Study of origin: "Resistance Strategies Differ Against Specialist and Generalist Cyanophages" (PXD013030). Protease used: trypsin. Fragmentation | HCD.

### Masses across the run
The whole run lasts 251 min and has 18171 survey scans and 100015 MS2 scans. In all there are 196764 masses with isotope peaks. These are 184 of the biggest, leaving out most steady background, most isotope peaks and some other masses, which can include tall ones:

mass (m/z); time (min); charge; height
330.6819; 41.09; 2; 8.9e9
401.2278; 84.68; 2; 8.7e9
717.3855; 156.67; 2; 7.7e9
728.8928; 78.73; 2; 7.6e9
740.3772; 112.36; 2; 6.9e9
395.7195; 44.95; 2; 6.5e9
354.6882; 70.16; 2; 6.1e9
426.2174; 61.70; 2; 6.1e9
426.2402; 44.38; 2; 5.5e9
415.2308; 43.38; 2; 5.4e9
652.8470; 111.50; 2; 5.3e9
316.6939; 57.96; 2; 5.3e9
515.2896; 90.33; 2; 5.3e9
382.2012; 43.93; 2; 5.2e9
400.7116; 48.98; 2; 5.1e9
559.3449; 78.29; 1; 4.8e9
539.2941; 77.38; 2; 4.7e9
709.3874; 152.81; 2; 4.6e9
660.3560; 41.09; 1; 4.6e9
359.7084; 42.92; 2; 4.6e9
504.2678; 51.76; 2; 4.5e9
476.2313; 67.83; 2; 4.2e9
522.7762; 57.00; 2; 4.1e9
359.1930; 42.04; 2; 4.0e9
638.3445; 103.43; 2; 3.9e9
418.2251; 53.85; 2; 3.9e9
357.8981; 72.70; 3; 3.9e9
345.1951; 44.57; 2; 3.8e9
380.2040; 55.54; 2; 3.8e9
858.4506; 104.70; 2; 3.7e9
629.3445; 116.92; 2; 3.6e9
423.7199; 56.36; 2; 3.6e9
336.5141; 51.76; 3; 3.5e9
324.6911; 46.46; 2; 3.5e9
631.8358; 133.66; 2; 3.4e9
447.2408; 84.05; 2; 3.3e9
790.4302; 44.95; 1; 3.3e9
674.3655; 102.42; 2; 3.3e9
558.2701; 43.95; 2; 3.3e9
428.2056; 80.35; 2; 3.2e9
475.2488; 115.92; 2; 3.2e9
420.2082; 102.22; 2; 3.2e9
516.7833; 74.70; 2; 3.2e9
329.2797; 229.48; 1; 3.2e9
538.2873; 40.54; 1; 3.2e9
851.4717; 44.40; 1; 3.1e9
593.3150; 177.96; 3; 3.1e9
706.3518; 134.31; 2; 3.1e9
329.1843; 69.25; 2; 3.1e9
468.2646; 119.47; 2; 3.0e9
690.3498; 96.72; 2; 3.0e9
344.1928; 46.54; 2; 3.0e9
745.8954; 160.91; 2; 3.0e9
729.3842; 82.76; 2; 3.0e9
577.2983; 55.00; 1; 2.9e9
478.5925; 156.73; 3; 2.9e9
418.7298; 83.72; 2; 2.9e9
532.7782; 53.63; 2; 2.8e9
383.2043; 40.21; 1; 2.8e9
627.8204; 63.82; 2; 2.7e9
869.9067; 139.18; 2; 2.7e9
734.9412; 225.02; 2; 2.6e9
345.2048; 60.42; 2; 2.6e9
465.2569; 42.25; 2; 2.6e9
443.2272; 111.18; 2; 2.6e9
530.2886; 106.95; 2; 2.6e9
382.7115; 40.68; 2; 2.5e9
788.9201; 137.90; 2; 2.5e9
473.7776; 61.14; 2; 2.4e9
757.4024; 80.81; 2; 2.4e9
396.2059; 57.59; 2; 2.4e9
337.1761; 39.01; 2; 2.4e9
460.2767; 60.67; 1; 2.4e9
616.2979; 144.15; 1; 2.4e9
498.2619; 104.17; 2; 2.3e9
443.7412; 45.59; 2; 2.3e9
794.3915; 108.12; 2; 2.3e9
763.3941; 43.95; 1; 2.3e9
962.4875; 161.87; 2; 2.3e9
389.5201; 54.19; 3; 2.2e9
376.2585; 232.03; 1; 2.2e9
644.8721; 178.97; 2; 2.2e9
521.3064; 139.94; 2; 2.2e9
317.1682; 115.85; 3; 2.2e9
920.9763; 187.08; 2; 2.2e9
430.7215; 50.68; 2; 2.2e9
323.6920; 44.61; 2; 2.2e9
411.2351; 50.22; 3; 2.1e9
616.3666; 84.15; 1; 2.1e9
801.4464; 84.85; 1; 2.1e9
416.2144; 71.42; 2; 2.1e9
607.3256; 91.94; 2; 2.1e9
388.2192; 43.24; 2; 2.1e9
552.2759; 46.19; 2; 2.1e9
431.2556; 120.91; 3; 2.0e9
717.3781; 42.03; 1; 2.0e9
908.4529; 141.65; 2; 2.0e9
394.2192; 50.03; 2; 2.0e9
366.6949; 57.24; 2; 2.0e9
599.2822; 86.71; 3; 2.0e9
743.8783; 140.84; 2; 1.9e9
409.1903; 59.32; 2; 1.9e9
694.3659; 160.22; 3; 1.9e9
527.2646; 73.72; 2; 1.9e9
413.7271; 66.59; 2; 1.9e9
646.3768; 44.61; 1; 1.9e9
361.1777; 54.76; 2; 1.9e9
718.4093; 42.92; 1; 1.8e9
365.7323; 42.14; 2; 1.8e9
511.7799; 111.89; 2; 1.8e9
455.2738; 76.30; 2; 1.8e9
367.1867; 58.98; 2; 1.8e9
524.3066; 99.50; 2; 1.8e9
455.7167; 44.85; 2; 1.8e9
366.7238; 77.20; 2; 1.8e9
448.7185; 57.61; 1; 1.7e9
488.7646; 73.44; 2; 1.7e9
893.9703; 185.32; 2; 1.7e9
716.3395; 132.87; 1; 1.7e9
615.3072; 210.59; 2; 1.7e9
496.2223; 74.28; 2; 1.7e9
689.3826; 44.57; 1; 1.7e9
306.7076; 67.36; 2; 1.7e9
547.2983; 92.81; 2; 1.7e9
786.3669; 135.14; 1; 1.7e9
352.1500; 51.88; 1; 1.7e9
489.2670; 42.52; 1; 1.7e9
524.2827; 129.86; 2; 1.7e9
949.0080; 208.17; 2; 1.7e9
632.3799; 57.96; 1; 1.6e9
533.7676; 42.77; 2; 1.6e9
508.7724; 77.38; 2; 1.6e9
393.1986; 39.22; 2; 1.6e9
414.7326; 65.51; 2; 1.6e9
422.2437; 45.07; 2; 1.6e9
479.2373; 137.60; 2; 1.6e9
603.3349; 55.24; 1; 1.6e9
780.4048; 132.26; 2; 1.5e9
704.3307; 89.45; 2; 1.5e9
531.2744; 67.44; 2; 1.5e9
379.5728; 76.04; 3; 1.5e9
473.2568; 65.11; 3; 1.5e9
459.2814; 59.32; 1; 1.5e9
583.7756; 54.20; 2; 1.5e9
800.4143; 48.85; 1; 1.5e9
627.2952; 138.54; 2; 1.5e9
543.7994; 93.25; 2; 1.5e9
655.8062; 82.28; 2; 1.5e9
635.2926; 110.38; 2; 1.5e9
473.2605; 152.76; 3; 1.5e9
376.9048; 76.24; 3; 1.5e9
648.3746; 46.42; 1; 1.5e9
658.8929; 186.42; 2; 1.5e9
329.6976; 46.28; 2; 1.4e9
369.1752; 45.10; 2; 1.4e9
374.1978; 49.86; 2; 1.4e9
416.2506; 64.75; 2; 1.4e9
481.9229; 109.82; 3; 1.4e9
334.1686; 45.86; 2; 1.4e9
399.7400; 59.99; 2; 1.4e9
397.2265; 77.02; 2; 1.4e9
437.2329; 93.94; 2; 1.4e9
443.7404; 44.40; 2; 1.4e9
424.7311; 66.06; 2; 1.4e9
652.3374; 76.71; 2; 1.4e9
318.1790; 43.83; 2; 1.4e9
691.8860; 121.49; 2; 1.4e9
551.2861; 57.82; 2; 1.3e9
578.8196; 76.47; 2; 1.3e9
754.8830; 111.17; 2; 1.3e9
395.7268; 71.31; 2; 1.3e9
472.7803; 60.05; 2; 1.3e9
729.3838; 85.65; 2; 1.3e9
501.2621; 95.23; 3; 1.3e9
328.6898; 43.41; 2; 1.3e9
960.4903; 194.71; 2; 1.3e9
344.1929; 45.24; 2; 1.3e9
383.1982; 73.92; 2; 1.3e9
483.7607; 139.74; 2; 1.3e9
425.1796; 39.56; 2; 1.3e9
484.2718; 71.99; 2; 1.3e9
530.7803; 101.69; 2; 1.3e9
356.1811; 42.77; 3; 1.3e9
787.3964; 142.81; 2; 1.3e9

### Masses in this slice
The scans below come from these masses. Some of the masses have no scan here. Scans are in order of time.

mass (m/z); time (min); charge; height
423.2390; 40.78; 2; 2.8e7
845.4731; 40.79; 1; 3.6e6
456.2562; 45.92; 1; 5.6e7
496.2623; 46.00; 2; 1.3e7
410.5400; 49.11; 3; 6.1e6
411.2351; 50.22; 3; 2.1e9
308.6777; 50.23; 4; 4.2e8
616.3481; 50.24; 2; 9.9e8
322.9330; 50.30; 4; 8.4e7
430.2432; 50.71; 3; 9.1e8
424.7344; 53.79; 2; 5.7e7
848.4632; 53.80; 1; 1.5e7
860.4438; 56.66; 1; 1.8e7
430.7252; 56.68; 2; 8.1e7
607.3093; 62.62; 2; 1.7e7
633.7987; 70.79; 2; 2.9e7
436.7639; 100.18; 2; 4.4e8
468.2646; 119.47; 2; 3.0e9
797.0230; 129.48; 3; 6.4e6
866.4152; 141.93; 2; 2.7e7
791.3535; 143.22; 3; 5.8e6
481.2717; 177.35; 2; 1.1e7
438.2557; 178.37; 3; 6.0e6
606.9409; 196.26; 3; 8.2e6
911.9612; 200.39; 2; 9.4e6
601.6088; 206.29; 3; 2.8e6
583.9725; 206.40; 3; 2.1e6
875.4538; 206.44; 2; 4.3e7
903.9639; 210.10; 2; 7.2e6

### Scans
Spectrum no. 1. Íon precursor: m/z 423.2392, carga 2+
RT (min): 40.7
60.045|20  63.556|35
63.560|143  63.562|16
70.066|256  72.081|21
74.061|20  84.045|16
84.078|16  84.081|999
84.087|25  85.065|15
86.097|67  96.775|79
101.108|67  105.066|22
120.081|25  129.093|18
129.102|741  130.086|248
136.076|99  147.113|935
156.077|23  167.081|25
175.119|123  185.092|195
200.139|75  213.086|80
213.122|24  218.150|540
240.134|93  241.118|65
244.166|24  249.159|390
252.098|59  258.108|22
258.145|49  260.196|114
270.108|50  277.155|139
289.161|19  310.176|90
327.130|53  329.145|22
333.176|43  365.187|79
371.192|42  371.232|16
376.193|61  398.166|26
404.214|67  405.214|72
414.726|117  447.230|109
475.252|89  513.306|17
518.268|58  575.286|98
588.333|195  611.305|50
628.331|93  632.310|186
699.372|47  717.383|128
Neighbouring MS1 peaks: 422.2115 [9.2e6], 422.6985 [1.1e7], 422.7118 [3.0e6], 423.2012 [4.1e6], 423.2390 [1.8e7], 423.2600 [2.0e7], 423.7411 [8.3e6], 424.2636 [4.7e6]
Ion assignments: 147.113 is y1, 218.150 is y2, 333.176 is y3, 404.214 is y4, 475.252 is y5, 588.333 is y6, 717.383 is y7, 258.145 is b2, 371.232 is b3, 513.306 is b5, 628.331 is b6, 699.372 is b7, 129.102 is y1-18, 130.086 is y1-17, 200.139 is y2-18, 240.134 is b2-18, 241.118 is b2-17, 213.122 is b4-17(2+), 611.305 is b6-17, 101.108 is a1, 414.726 is prec-17(2+), 258.108 is int AAD, 329.145 is int AADA, 371.192 is int LAAD, 84.045 is E-18 immonium, 84.081 is K-17 immonium, 86.097 is L/I immonium
Likeliest peptide: KELAADAK
Posterior probability: 0.99
Another precursor seems to contribute: DPGGAASGGR (2+, m/z 422.70): 175.119 is y1, 213.086 is b2, 270.108 is b3, 289.161 is y3, 327.130 is b4, 376.193 is y4, 398.166 is b5, 447.230 is y5, 518.268 is y6, 575.286 is y7, 632.310 is y8

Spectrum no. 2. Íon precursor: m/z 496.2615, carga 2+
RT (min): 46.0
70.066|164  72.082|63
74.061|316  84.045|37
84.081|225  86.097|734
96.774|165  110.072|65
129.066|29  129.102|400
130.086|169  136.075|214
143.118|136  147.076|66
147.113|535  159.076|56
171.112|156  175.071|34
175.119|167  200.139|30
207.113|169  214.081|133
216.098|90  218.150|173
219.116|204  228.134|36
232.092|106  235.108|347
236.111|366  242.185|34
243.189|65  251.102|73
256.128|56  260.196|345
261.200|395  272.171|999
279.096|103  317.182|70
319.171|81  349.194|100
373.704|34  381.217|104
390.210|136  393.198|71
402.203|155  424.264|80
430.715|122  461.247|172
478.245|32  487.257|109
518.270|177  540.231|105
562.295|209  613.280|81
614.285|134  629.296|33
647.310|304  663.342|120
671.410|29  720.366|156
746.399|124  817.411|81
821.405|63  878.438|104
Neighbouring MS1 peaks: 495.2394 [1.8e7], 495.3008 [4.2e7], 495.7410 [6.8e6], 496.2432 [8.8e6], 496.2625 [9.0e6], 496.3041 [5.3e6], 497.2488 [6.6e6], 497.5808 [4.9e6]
Ion assignments: 175.119 is y1, 319.171 is y3, 390.210 is y4, 461.247 is y5, 562.295 is y6, 663.342 is y7, 720.366 is y8, 821.405 is y9, 878.438 is y10, 171.112 is b2, 817.411 is b10, 402.203 is y9-18(2+), 430.715 is y10-18(2+), 143.118 is a2, 487.257 is prec-18(2+), 216.098 is int GTG, 74.061 is T immonium, 86.097 is L/I immonium
Likeliest peptide: LGTGTTAAGSR
Posterior probability: 0.99

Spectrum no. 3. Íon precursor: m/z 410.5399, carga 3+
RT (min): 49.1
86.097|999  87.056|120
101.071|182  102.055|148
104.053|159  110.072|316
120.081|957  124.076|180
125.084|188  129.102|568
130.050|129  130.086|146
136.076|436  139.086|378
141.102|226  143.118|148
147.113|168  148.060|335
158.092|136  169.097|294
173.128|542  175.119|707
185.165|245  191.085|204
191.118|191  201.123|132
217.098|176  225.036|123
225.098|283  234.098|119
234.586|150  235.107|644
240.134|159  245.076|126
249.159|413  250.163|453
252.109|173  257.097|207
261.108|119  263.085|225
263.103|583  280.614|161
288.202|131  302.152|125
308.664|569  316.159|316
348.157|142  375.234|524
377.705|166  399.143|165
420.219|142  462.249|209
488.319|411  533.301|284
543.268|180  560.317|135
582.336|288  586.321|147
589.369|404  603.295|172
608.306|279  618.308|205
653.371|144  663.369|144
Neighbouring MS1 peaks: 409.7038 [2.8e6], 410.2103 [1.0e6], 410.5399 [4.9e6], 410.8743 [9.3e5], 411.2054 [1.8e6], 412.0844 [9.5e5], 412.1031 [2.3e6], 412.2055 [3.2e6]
Ion assignments: 175.119 is y1, 375.234 is y3, 488.319 is y4, 589.369 is y5, 252.109 is b3, 399.143 is b4, 257.097 is b5(2+), 158.092 is y1-17, 234.098 is b3-18, 86.097 is L/I immonium, 87.056 is N immonium, 101.071 is Q immonium, 104.053 is M immonium, 110.072 is H immonium
Likeliest peptide: HGGM(+15.99)NQTITVR
Posterior probability: 0.99

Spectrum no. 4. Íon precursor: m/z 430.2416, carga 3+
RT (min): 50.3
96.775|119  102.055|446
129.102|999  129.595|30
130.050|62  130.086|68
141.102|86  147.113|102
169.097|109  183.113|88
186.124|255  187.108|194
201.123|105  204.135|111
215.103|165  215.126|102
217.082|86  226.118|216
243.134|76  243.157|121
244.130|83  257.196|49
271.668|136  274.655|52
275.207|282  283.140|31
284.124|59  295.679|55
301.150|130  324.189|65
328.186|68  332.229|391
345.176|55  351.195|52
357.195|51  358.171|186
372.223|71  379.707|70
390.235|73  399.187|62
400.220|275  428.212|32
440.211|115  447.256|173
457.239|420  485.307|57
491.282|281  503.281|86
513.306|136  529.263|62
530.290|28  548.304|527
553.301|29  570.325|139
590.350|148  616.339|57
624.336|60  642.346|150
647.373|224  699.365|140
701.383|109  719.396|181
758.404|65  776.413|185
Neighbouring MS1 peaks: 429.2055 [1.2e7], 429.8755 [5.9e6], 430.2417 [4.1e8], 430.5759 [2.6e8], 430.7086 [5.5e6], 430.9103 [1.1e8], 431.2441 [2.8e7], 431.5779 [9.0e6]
Ion assignments: 147.113 is y1, 275.207 is y2, 447.256 is y3, 548.304 is y4, 274.655 is y4(2+), 647.373 is y5, 324.189 is y5(2+), 776.413 is y6, 186.124 is b2, 301.150 is b3, 400.220 is b4, 513.306 is b5, 642.346 is b6, 129.102 is y1-18, 130.086 is y1-17, 257.196 is y2-18, 129.595 is y2-17(2+), 215.126 is y3-18(2+), 530.290 is y4-18, 758.404 is y6-18, 379.707 is y6-18(2+), 169.097 is b2-17, 283.140 is b3-18, 284.124 is b3-17, 624.336 is b6-18, 372.223 is a4, 485.307 is a5, 328.186 is int DVI, 102.055 is E immonium
Likeliest peptide: GKDVIEVTD(+57.02)KK
Posterior probability: 0.50
Alternatives: GKDVIEVTDK(+57.02)K (prob. 0.15)

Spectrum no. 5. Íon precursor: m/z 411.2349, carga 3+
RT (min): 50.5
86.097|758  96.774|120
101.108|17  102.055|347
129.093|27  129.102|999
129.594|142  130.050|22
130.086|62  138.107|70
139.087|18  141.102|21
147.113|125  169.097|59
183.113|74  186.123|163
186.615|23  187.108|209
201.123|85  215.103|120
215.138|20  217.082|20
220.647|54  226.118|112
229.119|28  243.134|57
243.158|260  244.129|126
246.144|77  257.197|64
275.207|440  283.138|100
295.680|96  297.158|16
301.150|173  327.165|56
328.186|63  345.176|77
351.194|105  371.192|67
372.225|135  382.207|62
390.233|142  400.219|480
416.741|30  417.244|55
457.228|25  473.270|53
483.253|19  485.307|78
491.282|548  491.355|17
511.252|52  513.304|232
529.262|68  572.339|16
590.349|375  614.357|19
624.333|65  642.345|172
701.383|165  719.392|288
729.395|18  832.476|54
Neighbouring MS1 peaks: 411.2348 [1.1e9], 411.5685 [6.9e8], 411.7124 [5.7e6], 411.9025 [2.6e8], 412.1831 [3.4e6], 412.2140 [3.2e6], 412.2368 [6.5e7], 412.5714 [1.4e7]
Ion assignments: 147.113 is y1, 275.207 is y2, 138.107 is y2(2+), 390.233 is y3, 491.282 is y4, 246.144 is y4(2+), 590.349 is y5, 295.680 is y5(2+), 719.392 is y6, 832.476 is y7, 416.741 is y7(2+), 186.123 is b2, 301.150 is b3, 400.219 is b4, 513.304 is b5, 642.345 is b6, 129.102 is y1-18, 130.086 is y1-17, 257.197 is y2-18, 129.594 is y2-17(2+), 372.225 is y3-18, 186.615 is y3-18(2+), 187.108 is y3-17(2+), 473.270 is y4-18, 572.339 is y5-18, 701.383 is y6-18, 351.194 is y6-18(2+), 169.097 is b2-17, 283.138 is b3-18, 382.207 is b4-18, 624.333 is b6-18, 485.307 is a5, 183.113 is int VT-18, 201.123 is int VT, 215.103 is int DV, 215.138 is int IE-28, 217.082 is int TD, 229.119 is int EV, 243.134 is int IE, 244.129 is int KD, 327.165 is int TDK-18, 328.186 is int DVI, 345.176 is int TDK, 457.228 is int DVIE, 86.097 is L/I immonium, 101.108 is K immonium, 102.055 is E immonium
Likeliest peptide: GKDVIEVTDKK
Posterior probability: 0.99

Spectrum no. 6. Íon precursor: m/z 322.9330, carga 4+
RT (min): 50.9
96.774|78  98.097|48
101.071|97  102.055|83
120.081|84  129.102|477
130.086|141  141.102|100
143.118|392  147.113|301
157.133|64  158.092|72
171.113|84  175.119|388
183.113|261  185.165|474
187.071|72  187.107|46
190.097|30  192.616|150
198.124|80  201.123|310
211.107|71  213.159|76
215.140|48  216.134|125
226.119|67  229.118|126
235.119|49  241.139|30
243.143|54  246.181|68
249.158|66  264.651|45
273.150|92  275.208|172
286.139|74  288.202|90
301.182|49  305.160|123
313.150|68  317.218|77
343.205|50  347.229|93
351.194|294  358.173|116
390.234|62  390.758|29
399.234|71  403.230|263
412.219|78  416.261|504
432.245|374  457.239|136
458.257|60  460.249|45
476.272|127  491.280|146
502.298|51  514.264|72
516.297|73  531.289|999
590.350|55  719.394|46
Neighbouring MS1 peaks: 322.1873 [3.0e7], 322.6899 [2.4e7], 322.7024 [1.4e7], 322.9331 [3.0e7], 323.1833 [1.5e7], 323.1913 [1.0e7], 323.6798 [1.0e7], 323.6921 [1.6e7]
Relative to scan 5, the neutral mass is about 57.02 Da heavier. The peaks in common include that scan's y1, y2, y3, y4, y5 and y6. Moved by the same mass: that scan's b2 to 243.143, b3 to 358.173, b4 to 457.239.
Ion assignments: 147.113 is y1, 275.208 is y2, 390.234 is y3, 491.280 is y4, 590.350 is y5, 719.394 is y6, 243.143 is b2, 358.173 is b3, 457.239 is b4, 129.102 is y1-18, 130.086 is y1-17, 187.107 is y3-17(2+), 351.194 is y6-18(2+), 226.119 is b2-17, 102.055 is E immonium
Likeliest peptide: (+57.02)-GKDVIEVTDKK
Posterior probability: 0.60
Alternatives: GK(+57.02)DVIEVTDKK (prob. 0.10)

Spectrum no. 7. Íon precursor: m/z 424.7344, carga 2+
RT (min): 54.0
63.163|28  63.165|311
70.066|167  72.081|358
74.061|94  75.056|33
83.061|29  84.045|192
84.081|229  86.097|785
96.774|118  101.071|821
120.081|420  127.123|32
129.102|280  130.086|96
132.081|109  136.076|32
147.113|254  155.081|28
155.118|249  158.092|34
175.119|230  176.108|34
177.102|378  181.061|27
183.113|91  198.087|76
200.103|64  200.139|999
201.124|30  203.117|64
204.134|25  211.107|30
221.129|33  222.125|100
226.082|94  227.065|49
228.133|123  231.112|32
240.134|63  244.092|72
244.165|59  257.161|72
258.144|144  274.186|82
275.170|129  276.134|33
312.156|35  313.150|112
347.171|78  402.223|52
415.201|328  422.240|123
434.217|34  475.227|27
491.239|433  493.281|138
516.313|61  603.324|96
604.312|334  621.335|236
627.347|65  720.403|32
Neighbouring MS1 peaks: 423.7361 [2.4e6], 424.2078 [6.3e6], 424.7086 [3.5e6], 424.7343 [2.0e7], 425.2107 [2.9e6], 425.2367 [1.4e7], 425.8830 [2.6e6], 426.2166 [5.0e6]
Ion assignments: 147.113 is y1, 275.170 is y2, 422.240 is y3, 493.281 is y4, 621.335 is y5, 720.403 is y6, 228.133 is b2, 129.102 is y1-18, 130.086 is y1-17, 257.161 is y2-18, 258.144 is y2-17, 604.312 is y5-17, 101.071 is a1, 200.139 is a2, 200.103 is int QA, 276.134 is int FQ, 347.171 is int QAF, 475.227 is int QAFQ, 72.081 is V immonium, 84.045 is Q-17 immonium, 84.081 is K-17 immonium, 120.081 is F immonium
Likeliest peptide: (+57.02)-AVQAFQK
Posterior probability: 0.85

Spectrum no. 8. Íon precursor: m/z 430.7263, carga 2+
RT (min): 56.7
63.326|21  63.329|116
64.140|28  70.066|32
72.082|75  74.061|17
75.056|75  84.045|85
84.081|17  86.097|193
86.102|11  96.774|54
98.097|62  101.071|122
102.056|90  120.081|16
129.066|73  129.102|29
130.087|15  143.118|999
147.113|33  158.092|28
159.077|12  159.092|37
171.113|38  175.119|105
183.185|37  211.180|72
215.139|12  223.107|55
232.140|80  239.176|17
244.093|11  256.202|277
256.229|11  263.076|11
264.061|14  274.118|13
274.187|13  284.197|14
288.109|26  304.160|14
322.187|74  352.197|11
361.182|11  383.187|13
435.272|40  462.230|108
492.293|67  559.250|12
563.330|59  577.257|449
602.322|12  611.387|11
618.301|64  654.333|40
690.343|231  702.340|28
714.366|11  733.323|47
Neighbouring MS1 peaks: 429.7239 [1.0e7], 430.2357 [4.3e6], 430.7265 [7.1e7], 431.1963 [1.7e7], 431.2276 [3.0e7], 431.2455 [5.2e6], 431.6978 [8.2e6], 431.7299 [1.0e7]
Ion assignments: 175.119 is y1, 232.140 is y2, 361.182 is y3, 462.230 is y4, 577.257 is y5, 690.343 is y6, 171.113 is b1, 284.197 is b2, 158.092 is y1-17, 223.107 is y4-17(2+), 559.250 is y5-18, 143.118 is a1, 256.202 is a2, 74.061 is T immonium, 84.045 is E-18 immonium, 86.097 is L/I immonium, 102.056 is E immonium
Likeliest peptide: (+57.02)-ILDTEGR
Posterior probability: 0.85

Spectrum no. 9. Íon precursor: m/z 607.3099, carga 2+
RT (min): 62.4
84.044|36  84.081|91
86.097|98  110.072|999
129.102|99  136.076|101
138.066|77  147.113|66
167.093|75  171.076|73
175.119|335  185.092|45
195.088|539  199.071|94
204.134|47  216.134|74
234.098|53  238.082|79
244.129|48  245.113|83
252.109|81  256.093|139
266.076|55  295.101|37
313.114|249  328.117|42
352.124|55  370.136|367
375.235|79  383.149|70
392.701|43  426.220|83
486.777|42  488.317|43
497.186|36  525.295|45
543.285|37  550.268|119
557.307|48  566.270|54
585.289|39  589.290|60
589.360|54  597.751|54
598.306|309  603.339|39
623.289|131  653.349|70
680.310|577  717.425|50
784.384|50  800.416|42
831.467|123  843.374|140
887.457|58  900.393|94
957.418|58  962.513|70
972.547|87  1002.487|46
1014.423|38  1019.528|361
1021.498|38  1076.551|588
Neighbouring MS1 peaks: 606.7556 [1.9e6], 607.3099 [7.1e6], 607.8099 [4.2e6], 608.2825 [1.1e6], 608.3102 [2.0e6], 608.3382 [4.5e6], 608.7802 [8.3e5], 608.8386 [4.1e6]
Compared with scan 3, the neutral mass is about 15.99 Da lighter. Shared peaks include scan 3's b3, y1, y3, y4 and y5. Moved by the same mass: that scan's b4 to 383.149.
Ion assignments: 175.119 is y1, 375.235 is y3, 488.317 is y4, 589.360 is y5, 717.425 is y6, 831.467 is y7, 962.513 is y8, 1019.528 is y9, 1076.551 is y10, 195.088 is b2, 252.109 is b3, 383.149 is b4, 234.098 is b3-18, 167.093 is a2, 598.306 is prec-18(2+), 84.044 is Q-17 immonium, 86.097 is L/I immonium, 110.072 is H immonium
Likeliest peptide: HGGMNQTITVR
Posterior probability: 0.99

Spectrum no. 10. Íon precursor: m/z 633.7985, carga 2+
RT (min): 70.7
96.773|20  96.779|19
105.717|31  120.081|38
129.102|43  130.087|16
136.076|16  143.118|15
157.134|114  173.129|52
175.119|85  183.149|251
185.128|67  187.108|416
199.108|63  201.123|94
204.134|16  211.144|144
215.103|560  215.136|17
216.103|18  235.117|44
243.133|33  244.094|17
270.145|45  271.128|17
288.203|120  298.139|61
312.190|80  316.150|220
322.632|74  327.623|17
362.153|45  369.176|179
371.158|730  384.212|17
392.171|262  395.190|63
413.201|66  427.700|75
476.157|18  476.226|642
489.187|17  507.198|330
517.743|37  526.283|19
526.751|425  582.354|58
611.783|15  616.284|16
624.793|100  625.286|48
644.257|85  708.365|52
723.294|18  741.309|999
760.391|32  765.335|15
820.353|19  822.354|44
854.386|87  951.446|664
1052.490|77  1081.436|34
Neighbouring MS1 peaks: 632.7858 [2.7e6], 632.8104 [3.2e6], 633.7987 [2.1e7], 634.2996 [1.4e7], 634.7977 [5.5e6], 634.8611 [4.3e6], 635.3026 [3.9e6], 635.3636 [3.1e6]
Ion assignments: 175.119 is y1, 392.171 is y3, 507.198 is y4, 644.257 is y5, 322.632 is y5(2+), 741.309 is y6, 371.158 is y6(2+), 854.386 is y7, 427.700 is y7(2+), 951.446 is y8, 476.226 is y8(2+), 1052.490 is y9, 526.751 is y9(2+), 215.103 is b2, 316.150 is b3, 413.201 is b4, 526.283 is b5, 760.391 is b7, 489.187 is y4-18, 517.743 is y9-18(2+), 298.139 is b3-18, 395.190 is b4-18, 187.108 is a2, 624.793 is prec-18(2+), 625.286 is prec-17(2+), 173.129 is int VT-28, 183.149 is int PL-28, 199.108 is int TP, 201.123 is int VT, 211.144 is int PL, 235.117 is int PH, 312.190 is int TPL
Likeliest peptide: DVTPLPHN(+0.98)GC(+57.02)R
Posterior probability: 0.80
Alternatives: DVTPIPHN(+0.98)GC(+57.02)R (prob. 0.15)

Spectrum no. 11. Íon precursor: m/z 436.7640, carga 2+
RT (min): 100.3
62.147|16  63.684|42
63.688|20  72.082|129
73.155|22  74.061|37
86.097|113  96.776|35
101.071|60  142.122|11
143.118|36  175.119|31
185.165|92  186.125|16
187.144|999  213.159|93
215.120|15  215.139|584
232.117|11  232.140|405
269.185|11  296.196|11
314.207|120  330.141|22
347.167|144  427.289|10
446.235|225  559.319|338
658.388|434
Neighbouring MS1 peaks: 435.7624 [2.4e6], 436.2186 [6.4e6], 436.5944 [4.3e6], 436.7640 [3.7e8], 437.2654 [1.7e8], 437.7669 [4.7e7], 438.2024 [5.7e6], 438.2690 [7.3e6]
Ion assignments: 175.119 is y1, 347.167 is y2, 446.235 is y3, 559.319 is y4, 213.159 is b2, 314.207 is b3, 427.289 is b4, 330.141 is y2-17, 296.196 is b3-18, 185.165 is a2, 72.082 is V immonium, 74.061 is T immonium, 86.097 is L/I immonium
Likeliest peptide: VITIVD(+57.02)R
Posterior probability: 0.65

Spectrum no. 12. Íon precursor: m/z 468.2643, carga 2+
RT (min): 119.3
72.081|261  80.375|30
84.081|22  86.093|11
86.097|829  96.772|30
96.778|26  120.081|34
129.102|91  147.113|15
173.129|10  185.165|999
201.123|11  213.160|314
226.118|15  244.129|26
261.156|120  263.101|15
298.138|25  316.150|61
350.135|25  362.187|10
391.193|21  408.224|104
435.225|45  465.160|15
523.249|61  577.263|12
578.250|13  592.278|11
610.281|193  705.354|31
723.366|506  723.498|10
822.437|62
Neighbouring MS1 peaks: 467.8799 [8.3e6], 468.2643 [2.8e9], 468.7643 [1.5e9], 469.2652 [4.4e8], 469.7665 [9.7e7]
Ion assignments: 147.113 is y1, 261.156 is y2, 408.224 is y3, 523.249 is y4, 610.281 is y5, 723.366 is y6, 362.187 is y6(2+), 822.437 is y7, 213.160 is b2, 129.102 is y1-18, 244.129 is y2-17, 391.193 is y3-17, 592.278 is y5-18, 705.354 is y6-18, 185.165 is a2, 173.129 is int LS-28, 201.123 is int LS, 263.101 is int DF, 298.138 is int LSD-18, 316.150 is int LSD, 350.135 is int SDF, 72.081 is V immonium, 84.081 is K-17 immonium, 86.097 is L/I immonium, 120.081 is F immonium
Likeliest peptide: LVLSDFNK
Posterior probability: 0.99

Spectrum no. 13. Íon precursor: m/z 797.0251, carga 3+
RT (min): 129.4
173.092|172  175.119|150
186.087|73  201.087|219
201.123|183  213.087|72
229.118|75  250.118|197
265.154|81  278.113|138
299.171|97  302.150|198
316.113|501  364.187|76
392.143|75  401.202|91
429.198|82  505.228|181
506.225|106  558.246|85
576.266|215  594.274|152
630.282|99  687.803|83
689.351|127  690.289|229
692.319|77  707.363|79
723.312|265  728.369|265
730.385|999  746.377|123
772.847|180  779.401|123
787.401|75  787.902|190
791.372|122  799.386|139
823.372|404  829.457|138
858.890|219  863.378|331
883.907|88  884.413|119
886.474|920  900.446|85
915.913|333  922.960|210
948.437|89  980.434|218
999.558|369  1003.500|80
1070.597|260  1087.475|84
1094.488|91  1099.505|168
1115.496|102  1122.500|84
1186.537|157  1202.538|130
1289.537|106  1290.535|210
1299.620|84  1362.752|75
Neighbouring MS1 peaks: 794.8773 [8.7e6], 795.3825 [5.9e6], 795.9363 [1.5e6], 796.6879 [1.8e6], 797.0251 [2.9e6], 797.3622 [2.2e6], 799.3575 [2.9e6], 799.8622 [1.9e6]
Ion assignments: 175.119 is y1, 863.378 is y7, 1087.475 is y9, 630.282 is y11(2+), 687.803 is y12(2+), 723.312 is y13(2+), 772.847 is y14(2+), 823.372 is y15(2+), 858.890 is y16(2+), 915.913 is y17(2+), 980.434 is y18(2+), 1094.488 is y20(2+), 201.087 is b2, 316.113 is b3, 429.198 is b4, 558.246 is b5, 799.386 is y7-64, 791.372 is y15-64(2+), 883.907 is y17-64(2+), 948.437 is y18-64(2+), 173.092 is a2, 401.202 is a4, 884.413 is y17-64(2+) isotope
Likeliest peptide: AEDLENATVADATSHPNWSM(+15.99)GR picked at isotope +1
Posterior probability: 0.75
Alternatives: AEDLENATVADATSHPNW(+15.99)SMGR picked at isotope +1 (prob. 0.15)

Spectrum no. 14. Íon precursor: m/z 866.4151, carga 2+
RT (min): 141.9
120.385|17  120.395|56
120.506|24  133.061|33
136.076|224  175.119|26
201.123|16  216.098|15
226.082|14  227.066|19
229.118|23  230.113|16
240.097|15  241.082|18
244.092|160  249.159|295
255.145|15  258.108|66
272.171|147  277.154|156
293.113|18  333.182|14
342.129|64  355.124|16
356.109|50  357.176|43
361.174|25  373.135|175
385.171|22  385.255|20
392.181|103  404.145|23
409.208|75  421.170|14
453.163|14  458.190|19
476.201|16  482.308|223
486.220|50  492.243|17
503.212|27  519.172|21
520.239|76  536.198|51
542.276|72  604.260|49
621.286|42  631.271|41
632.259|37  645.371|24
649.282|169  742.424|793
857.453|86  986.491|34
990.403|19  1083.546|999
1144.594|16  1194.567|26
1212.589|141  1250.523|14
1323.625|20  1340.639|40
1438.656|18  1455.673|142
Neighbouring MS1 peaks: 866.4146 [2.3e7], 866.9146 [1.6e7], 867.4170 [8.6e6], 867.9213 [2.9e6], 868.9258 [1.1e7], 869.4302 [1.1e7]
Ion assignments: 175.119 is y1, 272.171 is y2, 385.255 is y3, 482.308 is y4, 645.371 is y5, 742.424 is y6, 857.453 is y7, 986.491 is y8, 1083.546 is y9, 542.276 is y9(2+), 1212.589 is y10, 1340.639 is y11, 1455.673 is y12, 277.154 is b2, 392.181 is b3, 520.239 is b4, 649.282 is b5, 990.403 is b8, 1250.523 is b10, 255.145 is y2-17, 1194.567 is y10-18, 1323.625 is y11-17, 1438.656 is y12-17, 503.212 is b4-17, 631.271 is b5-18, 632.259 is b5-17, 249.159 is a2, 492.243 is a4, 621.286 is a5, 201.123 is int LD-28, 216.098 is int DQ-28, 229.118 is int LD, 230.113 is int QE-28, 240.097 is int QE-18, 244.092 is int DQ, 258.108 is int QE, 342.129 is int PED, 355.124 is int DQE-18, 357.176 is int LDQ, 373.135 is int DQE, 486.220 is int LDQE, 136.076 is Y immonium
Likeliest peptide: YLDQEPEDPYPLPR
Posterior probability: 0.99

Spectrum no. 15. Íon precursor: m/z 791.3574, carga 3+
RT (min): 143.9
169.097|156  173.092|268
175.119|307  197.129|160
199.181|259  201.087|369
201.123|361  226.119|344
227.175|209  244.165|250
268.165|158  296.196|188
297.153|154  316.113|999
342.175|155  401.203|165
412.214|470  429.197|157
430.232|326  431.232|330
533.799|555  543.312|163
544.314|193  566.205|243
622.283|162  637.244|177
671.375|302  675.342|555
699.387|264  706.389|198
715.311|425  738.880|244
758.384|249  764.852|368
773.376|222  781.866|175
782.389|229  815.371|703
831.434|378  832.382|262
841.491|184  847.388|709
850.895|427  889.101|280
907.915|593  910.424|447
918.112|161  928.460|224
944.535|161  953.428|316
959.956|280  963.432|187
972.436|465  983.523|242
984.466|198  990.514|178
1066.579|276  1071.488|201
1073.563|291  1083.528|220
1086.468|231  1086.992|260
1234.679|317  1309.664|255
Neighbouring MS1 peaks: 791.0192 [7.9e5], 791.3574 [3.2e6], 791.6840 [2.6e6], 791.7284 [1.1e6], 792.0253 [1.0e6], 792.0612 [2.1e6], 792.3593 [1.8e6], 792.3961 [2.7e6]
Ion assignments: 175.119 is y1, 847.388 is y7, 1071.488 is y9, 622.283 is y11(2+), 715.311 is y13(2+), 764.852 is y14(2+), 815.371 is y15(2+), 850.895 is y16(2+), 907.915 is y17(2+), 972.436 is y18(2+), 201.087 is b2, 316.113 is b3, 429.197 is b4, 963.432 is y18-18(2+), 173.092 is a2, 401.203 is a4
Likeliest peptide: AEDLENATVADATSHPNWSMGR
Posterior probability: 0.99

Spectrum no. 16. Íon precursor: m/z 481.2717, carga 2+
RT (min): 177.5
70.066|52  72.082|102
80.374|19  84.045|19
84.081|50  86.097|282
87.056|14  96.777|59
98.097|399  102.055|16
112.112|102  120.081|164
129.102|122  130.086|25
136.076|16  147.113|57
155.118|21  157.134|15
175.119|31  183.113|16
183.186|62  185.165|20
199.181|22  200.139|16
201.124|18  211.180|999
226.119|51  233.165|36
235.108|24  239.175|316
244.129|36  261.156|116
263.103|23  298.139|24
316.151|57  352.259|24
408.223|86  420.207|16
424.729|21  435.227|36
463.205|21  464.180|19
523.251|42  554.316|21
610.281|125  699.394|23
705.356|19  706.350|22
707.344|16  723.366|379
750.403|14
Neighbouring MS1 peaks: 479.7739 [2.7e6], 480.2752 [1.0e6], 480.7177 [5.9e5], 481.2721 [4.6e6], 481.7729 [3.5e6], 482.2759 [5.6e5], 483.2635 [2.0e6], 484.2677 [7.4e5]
Against scan 12, this peptide measures about 26.01 Da heavier. Shared peaks include scan 12's y1, y2, y3, y4, y5 and y6. Moved by the same mass: that scan's b2 to 239.175.
Ion assignments: 147.113 is y1, 261.156 is y2, 408.223 is y3, 523.251 is y4, 610.281 is y5, 723.366 is y6, 239.175 is b2, 352.259 is b3, 554.316 is b5, 129.102 is y1-18, 130.086 is y1-17, 244.129 is y2-17, 705.356 is y6-18, 112.112 is a1, 211.180 is a2, 183.113 is int LS-18, 201.124 is int LS, 235.108 is int DF-28, 263.103 is int DF, 298.139 is int LSD-18, 316.151 is int LSD, 464.180 is int SDFN, 72.082 is V immonium, 84.081 is K-17 immonium, 86.097 is L/I immonium, 87.056 is N immonium, 120.081 is F immonium
Likeliest peptide: (+26.02)-LVLSDFNK
Posterior probability: 0.70

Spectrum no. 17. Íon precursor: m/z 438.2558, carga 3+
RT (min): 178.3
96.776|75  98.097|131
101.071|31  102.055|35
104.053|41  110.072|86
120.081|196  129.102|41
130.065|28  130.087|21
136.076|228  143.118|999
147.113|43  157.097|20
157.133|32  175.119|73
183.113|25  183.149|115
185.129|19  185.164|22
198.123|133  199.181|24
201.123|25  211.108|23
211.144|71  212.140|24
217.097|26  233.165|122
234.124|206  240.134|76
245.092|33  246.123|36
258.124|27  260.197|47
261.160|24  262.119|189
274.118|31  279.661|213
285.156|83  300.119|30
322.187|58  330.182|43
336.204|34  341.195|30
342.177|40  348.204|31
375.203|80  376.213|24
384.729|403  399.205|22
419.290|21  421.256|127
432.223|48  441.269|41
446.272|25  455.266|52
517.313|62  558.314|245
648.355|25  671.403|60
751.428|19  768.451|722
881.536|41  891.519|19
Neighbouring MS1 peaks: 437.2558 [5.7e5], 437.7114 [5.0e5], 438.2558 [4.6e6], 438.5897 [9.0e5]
Ion assignments: 175.119 is y1, 322.187 is y2, 421.256 is y3, 558.314 is y4, 279.661 is y4(2+), 671.403 is y5, 336.204 is y5(2+), 768.451 is y6, 384.729 is y6(2+), 881.536 is y7, 441.269 is y7(2+), 285.156 is b2, 432.223 is b3, 751.428 is y6-17, 376.213 is y6-17(2+), 143.118 is a1, 183.149 is int IP-28, 211.144 is int IP, 233.165 is int FI-28, 234.124 is int NF-28, 261.160 is int FI, 262.119 is int NF, 348.204 is int PIH, 375.203 is int NFI, 110.072 is H immonium, 120.081 is F immonium
Likeliest peptide: (+57.02)-LNFIPIHVFR
Posterior probability: 0.70

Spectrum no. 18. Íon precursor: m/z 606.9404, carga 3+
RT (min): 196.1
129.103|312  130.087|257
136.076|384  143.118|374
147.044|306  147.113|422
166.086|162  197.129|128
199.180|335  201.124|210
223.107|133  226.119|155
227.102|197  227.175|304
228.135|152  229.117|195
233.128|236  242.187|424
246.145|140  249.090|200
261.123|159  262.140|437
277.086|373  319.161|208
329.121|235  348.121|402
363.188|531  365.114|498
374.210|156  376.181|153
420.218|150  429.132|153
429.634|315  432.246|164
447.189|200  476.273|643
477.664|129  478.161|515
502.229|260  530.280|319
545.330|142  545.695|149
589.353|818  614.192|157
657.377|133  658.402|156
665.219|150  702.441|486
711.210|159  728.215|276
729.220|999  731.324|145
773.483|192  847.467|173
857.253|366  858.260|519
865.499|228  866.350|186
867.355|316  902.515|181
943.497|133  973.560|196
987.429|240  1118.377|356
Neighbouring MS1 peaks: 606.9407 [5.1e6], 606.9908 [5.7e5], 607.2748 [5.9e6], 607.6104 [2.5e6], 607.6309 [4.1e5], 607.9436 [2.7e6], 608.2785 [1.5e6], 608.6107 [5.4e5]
Ion assignments: 147.113 is y1, 262.140 is y2, 363.188 is y3, 476.273 is y4, 589.353 is y5, 702.441 is y6, 865.499 is y7, 277.086 is b2, 348.121 is b3, 447.189 is b4, 728.215 is b6, 857.253 is b7, 129.103 is y1-18, 130.087 is y1-17, 249.090 is a2, 374.210 is int PYI, 136.076 is Y immonium
Likeliest peptide: M(+15.99)EAVLDEPYILLTDK, carrying an iron(III) ion in place of three protons (+52.911 Da) at an undetermined site
Posterior probability: 0.90

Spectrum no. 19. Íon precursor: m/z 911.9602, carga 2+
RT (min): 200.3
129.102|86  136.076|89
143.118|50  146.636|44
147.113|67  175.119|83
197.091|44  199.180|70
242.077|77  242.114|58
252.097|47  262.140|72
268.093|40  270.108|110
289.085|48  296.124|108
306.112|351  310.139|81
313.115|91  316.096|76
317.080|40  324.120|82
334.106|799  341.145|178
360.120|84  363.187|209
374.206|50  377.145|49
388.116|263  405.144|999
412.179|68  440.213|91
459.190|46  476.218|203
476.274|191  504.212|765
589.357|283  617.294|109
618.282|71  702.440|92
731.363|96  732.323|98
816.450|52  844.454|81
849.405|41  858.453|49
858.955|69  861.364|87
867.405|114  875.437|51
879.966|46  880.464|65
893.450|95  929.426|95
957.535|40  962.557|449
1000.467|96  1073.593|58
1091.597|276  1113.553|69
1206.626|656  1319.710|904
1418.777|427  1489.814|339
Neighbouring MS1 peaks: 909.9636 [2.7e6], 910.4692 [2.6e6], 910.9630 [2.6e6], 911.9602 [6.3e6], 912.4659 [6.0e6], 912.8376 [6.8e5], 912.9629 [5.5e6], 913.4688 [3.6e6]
Ion assignments: 147.113 is y1, 262.140 is y2, 363.187 is y3, 476.274 is y4, 589.357 is y5, 702.440 is y6, 962.557 is y8, 1091.597 is y9, 1206.626 is y10, 1319.710 is y11, 1418.777 is y12, 1489.814 is y13, 334.106 is b2, 405.144 is b3, 504.212 is b4, 617.294 is b5, 732.323 is b6, 861.364 is b7, 129.102 is y1-18, 1073.593 is y9-18, 270.108 is b2-64, 316.096 is b2-18, 341.145 is b3-64, 440.213 is b4-64, 306.112 is a2, 377.145 is a3, 476.218 is a4, 879.966 is prec-64(2+), 374.206 is int PYI, 136.076 is Y immonium, 880.464 is prec-64(2+) isotope
Likeliest peptide: (+57.02)-M(+15.99)EAVLDEPYILLTDK
Posterior probability: 0.40
Alternatives: M(+15.99)E(+57.02)AVLDEPYILLTDK (prob. 0.35)

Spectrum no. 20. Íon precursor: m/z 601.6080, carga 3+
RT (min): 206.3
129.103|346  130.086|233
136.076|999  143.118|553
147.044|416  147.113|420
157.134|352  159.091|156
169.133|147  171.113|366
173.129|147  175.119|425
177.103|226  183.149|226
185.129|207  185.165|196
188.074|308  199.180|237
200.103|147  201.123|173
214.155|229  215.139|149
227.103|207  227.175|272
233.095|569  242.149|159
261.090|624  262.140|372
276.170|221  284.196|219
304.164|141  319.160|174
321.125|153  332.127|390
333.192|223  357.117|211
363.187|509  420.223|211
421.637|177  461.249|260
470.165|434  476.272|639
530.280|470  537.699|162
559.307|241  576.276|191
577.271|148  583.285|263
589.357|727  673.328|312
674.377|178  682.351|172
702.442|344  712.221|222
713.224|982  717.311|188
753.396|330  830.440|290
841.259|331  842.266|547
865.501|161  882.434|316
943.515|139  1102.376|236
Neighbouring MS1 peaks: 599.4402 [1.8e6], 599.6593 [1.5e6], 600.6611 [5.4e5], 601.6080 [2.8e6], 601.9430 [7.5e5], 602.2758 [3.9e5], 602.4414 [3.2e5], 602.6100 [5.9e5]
Relative to scan 18, this peptide measures about 16.00 Da lighter. Recurring here: scan 18's y1, y2, y3, y4, y5, y6 and y7. Shifted by that mass: scan 18's b2 to 261.090, b3 to 332.127, b6 to 712.221, b7 to 841.259.
Ion assignments: 147.113 is y1, 262.140 is y2, 363.187 is y3, 476.272 is y4, 589.357 is y5, 702.442 is y6, 865.501 is y7, 261.090 is b2, 332.127 is b3, 712.221 is b6, 841.259 is b7, 129.103 is y1-18, 130.086 is y1-17, 233.095 is a2, 284.196 is int AVL, 136.076 is Y immonium
Likeliest peptide: MEAVLDEPYILLTDK and an iron(III) ion in place of three protons (+52.911 Da), position not fixed by the fragments
Posterior probability: 0.90

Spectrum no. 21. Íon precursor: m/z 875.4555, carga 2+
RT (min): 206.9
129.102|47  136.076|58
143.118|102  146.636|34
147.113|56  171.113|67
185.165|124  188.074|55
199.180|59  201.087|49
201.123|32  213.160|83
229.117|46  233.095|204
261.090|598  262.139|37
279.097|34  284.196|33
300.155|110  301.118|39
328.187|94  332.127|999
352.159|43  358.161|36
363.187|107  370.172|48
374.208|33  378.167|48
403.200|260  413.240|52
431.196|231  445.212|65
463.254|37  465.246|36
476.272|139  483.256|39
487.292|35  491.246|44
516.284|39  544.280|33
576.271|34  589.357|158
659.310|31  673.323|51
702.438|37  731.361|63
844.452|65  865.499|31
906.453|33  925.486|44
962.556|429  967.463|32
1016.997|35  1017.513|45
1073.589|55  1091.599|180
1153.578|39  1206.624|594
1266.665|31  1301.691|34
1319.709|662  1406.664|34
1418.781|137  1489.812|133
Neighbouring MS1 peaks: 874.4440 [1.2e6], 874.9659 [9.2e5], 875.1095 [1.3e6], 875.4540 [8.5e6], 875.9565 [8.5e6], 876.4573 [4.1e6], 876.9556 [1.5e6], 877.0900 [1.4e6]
Relative to scan 20, this peptide measures about 52.91 Da lighter. Recurring here: scan 20's b3, y1, y2, y3, y4, y5, y6 and y7. Shifted by that mass: that scan's b6 to 659.310.
Ion assignments: 147.113 is y1, 262.139 is y2, 363.187 is y3, 476.272 is y4, 589.357 is y5, 702.438 is y6, 865.499 is y7, 962.556 is y8, 1091.599 is y9, 1206.624 is y10, 1319.709 is y11, 1418.781 is y12, 1489.812 is y13, 261.090 is b2, 332.127 is b3, 431.196 is b4, 544.280 is b5, 659.310 is b6, 129.102 is y1-18, 1073.589 is y9-18, 1301.691 is y11-18, 233.095 is a2, 403.200 is a4, 516.284 is a5, 143.118 is int AV-28, 171.113 is int AV, 185.165 is int VL-28, 201.087 is int EA, 201.123 is int LD-28, 213.160 is int VL, 229.117 is int LD, 284.196 is int AVL, 300.155 is int EAV, 328.187 is int VLD, 358.161 is int LDE, 374.208 is int PYI, 413.240 is int EAVL, 487.292 is int PYIL, 136.076 is Y immonium
Likeliest peptide: MEAVLDEPYILLTDK
Posterior probability: 0.99

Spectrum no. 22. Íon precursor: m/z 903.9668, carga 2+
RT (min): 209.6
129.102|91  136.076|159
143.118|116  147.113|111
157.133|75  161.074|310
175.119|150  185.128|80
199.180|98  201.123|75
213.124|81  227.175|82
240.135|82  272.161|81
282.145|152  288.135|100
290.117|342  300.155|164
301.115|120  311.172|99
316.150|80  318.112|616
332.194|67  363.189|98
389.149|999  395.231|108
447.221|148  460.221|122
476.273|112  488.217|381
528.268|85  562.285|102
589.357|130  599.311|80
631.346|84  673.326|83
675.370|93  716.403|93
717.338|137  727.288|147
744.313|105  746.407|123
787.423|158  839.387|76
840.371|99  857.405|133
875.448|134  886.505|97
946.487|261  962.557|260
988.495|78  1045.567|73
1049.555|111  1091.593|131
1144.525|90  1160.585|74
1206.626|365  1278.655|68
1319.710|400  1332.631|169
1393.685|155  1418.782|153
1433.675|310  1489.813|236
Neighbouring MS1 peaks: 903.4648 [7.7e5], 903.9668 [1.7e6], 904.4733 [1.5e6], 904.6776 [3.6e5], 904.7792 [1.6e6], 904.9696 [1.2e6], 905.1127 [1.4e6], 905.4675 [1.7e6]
Relative to scan 21, the neutral mass is about 57.02 Da heavier. Recurring here: that scan's y4, y5, y8, y9, y10, y11, y12 and y13. Shifted by that mass: scan 21's b2 to 318.112, b3 to 389.149, b4 to 488.217.
Ion assignments: 147.113 is y1, 363.189 is y3, 476.273 is y4, 589.357 is y5, 962.557 is y8, 1091.593 is y9, 1206.626 is y10, 1319.710 is y11, 1418.782 is y12, 1489.813 is y13, 318.112 is b2, 389.149 is b3, 488.217 is b4, 129.102 is y1-18, 161.074 is a1, 290.117 is a2, 460.221 is a4, 199.180 is int IL-28, 227.175 is int IL, 282.145 is int EAV-18, 300.155 is int EAV, 136.076 is Y immonium
Likeliest peptide: (+57.02)-MEAVLDEPYILLTDK
Posterior probability: 0.60
Alternatives: ME(+57.02)AVLDEPYILLTDK (prob. 0.10)

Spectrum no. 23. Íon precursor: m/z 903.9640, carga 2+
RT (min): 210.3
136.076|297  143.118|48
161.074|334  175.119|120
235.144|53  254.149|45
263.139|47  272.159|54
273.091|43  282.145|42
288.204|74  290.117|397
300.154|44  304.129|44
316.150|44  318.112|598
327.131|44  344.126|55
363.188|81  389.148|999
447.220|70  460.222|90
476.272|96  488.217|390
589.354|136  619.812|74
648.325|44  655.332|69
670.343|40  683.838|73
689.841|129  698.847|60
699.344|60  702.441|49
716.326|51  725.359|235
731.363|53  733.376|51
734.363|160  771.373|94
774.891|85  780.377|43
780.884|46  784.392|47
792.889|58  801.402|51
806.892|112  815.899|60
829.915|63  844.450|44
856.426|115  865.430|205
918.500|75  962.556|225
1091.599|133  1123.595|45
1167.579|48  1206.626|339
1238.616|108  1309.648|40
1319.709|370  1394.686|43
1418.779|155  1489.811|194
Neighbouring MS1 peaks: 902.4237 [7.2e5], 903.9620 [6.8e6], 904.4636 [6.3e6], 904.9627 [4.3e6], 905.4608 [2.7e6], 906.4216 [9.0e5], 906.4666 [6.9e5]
Relative to scan 21, this peptide measures about 57.02 Da heavier. Recurring here: that scan's y5, y6, y8, y9, y10, y11, y12 and y13. Shifted by that mass: scan 21's b2 to 318.112, b3 to 389.148, b4 to 488.217, b6 to 716.326.
Ion assignments: 363.188 is y3, 476.272 is y4, 589.354 is y5, 702.441 is y6, 962.556 is y8, 1091.599 is y9, 1206.626 is y10, 1319.709 is y11, 1418.779 is y12, 1489.811 is y13, 318.112 is b2, 389.148 is b3, 488.217 is b4, 716.326 is b6, 161.074 is a1, 290.117 is a2, 460.222 is a4, 282.145 is int EAV-18, 300.154 is int EAV, 136.076 is Y immonium
Likeliest peptide: (+57.02)-MEAVLDEPYILLTDK
Posterior probability: 0.65
Alternatives: ME(+57.02)AVLDEPYILLTDK (prob. 0.05)

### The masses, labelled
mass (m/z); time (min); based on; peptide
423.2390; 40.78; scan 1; KELAADAK
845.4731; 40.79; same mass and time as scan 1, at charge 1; KELAADAK
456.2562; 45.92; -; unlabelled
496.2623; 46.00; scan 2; LGTGTTAAGSR
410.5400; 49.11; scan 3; HGGM(+15.99)NQTITVR
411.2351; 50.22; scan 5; GKDVIEVTDKK
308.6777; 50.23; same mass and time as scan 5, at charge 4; GKDVIEVTDKK
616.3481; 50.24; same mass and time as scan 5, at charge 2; GKDVIEVTDKK
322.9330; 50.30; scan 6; (+57.02)-GKDVIEVTDKK (uncertain)
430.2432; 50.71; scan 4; GKDVIEVTD(+57.02)KK (uncertain)
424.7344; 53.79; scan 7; (+57.02)-AVQAFQK
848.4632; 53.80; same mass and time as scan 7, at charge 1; (+57.02)-AVQAFQK
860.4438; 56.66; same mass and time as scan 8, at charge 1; (+57.02)-ILDTEGR
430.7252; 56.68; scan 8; (+57.02)-ILDTEGR
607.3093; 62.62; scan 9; HGGMNQTITVR
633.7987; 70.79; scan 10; DVTPLPHN(+0.98)GC(+57.02)R (I or L uncertain)
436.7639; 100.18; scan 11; VITIVD(+57.02)R (uncertain)
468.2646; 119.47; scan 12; LVLSDFNK
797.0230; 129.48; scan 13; AEDLENATVADATSHPNWSM(+15.99)GR picked at isotope +1 (site uncertain)
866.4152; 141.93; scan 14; YLDQEPEDPYPLPR
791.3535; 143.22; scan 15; AEDLENATVADATSHPNWSMGR
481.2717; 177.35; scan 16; (+26.02)-LVLSDFNK (uncertain)
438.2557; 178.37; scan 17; (+57.02)-LNFIPIHVFR (uncertain)
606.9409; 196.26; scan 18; M(+15.99)EAVLDEPYILLTDK + an iron(III) ion in place of three protons (+52.911 Da) (site open)
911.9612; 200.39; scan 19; (+57.02)-M(+15.99)EAVLDEPYILLTDK (only a guess)
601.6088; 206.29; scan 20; MEAVLDEPYILLTDK plus an iron(III) ion in place of three protons (+52.911 Da), site not determined
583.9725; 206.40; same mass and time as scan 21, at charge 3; MEAVLDEPYILLTDK
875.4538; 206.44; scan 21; MEAVLDEPYILLTDK
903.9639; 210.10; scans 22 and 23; (+57.02)-MEAVLDEPYILLTDK (uncertain)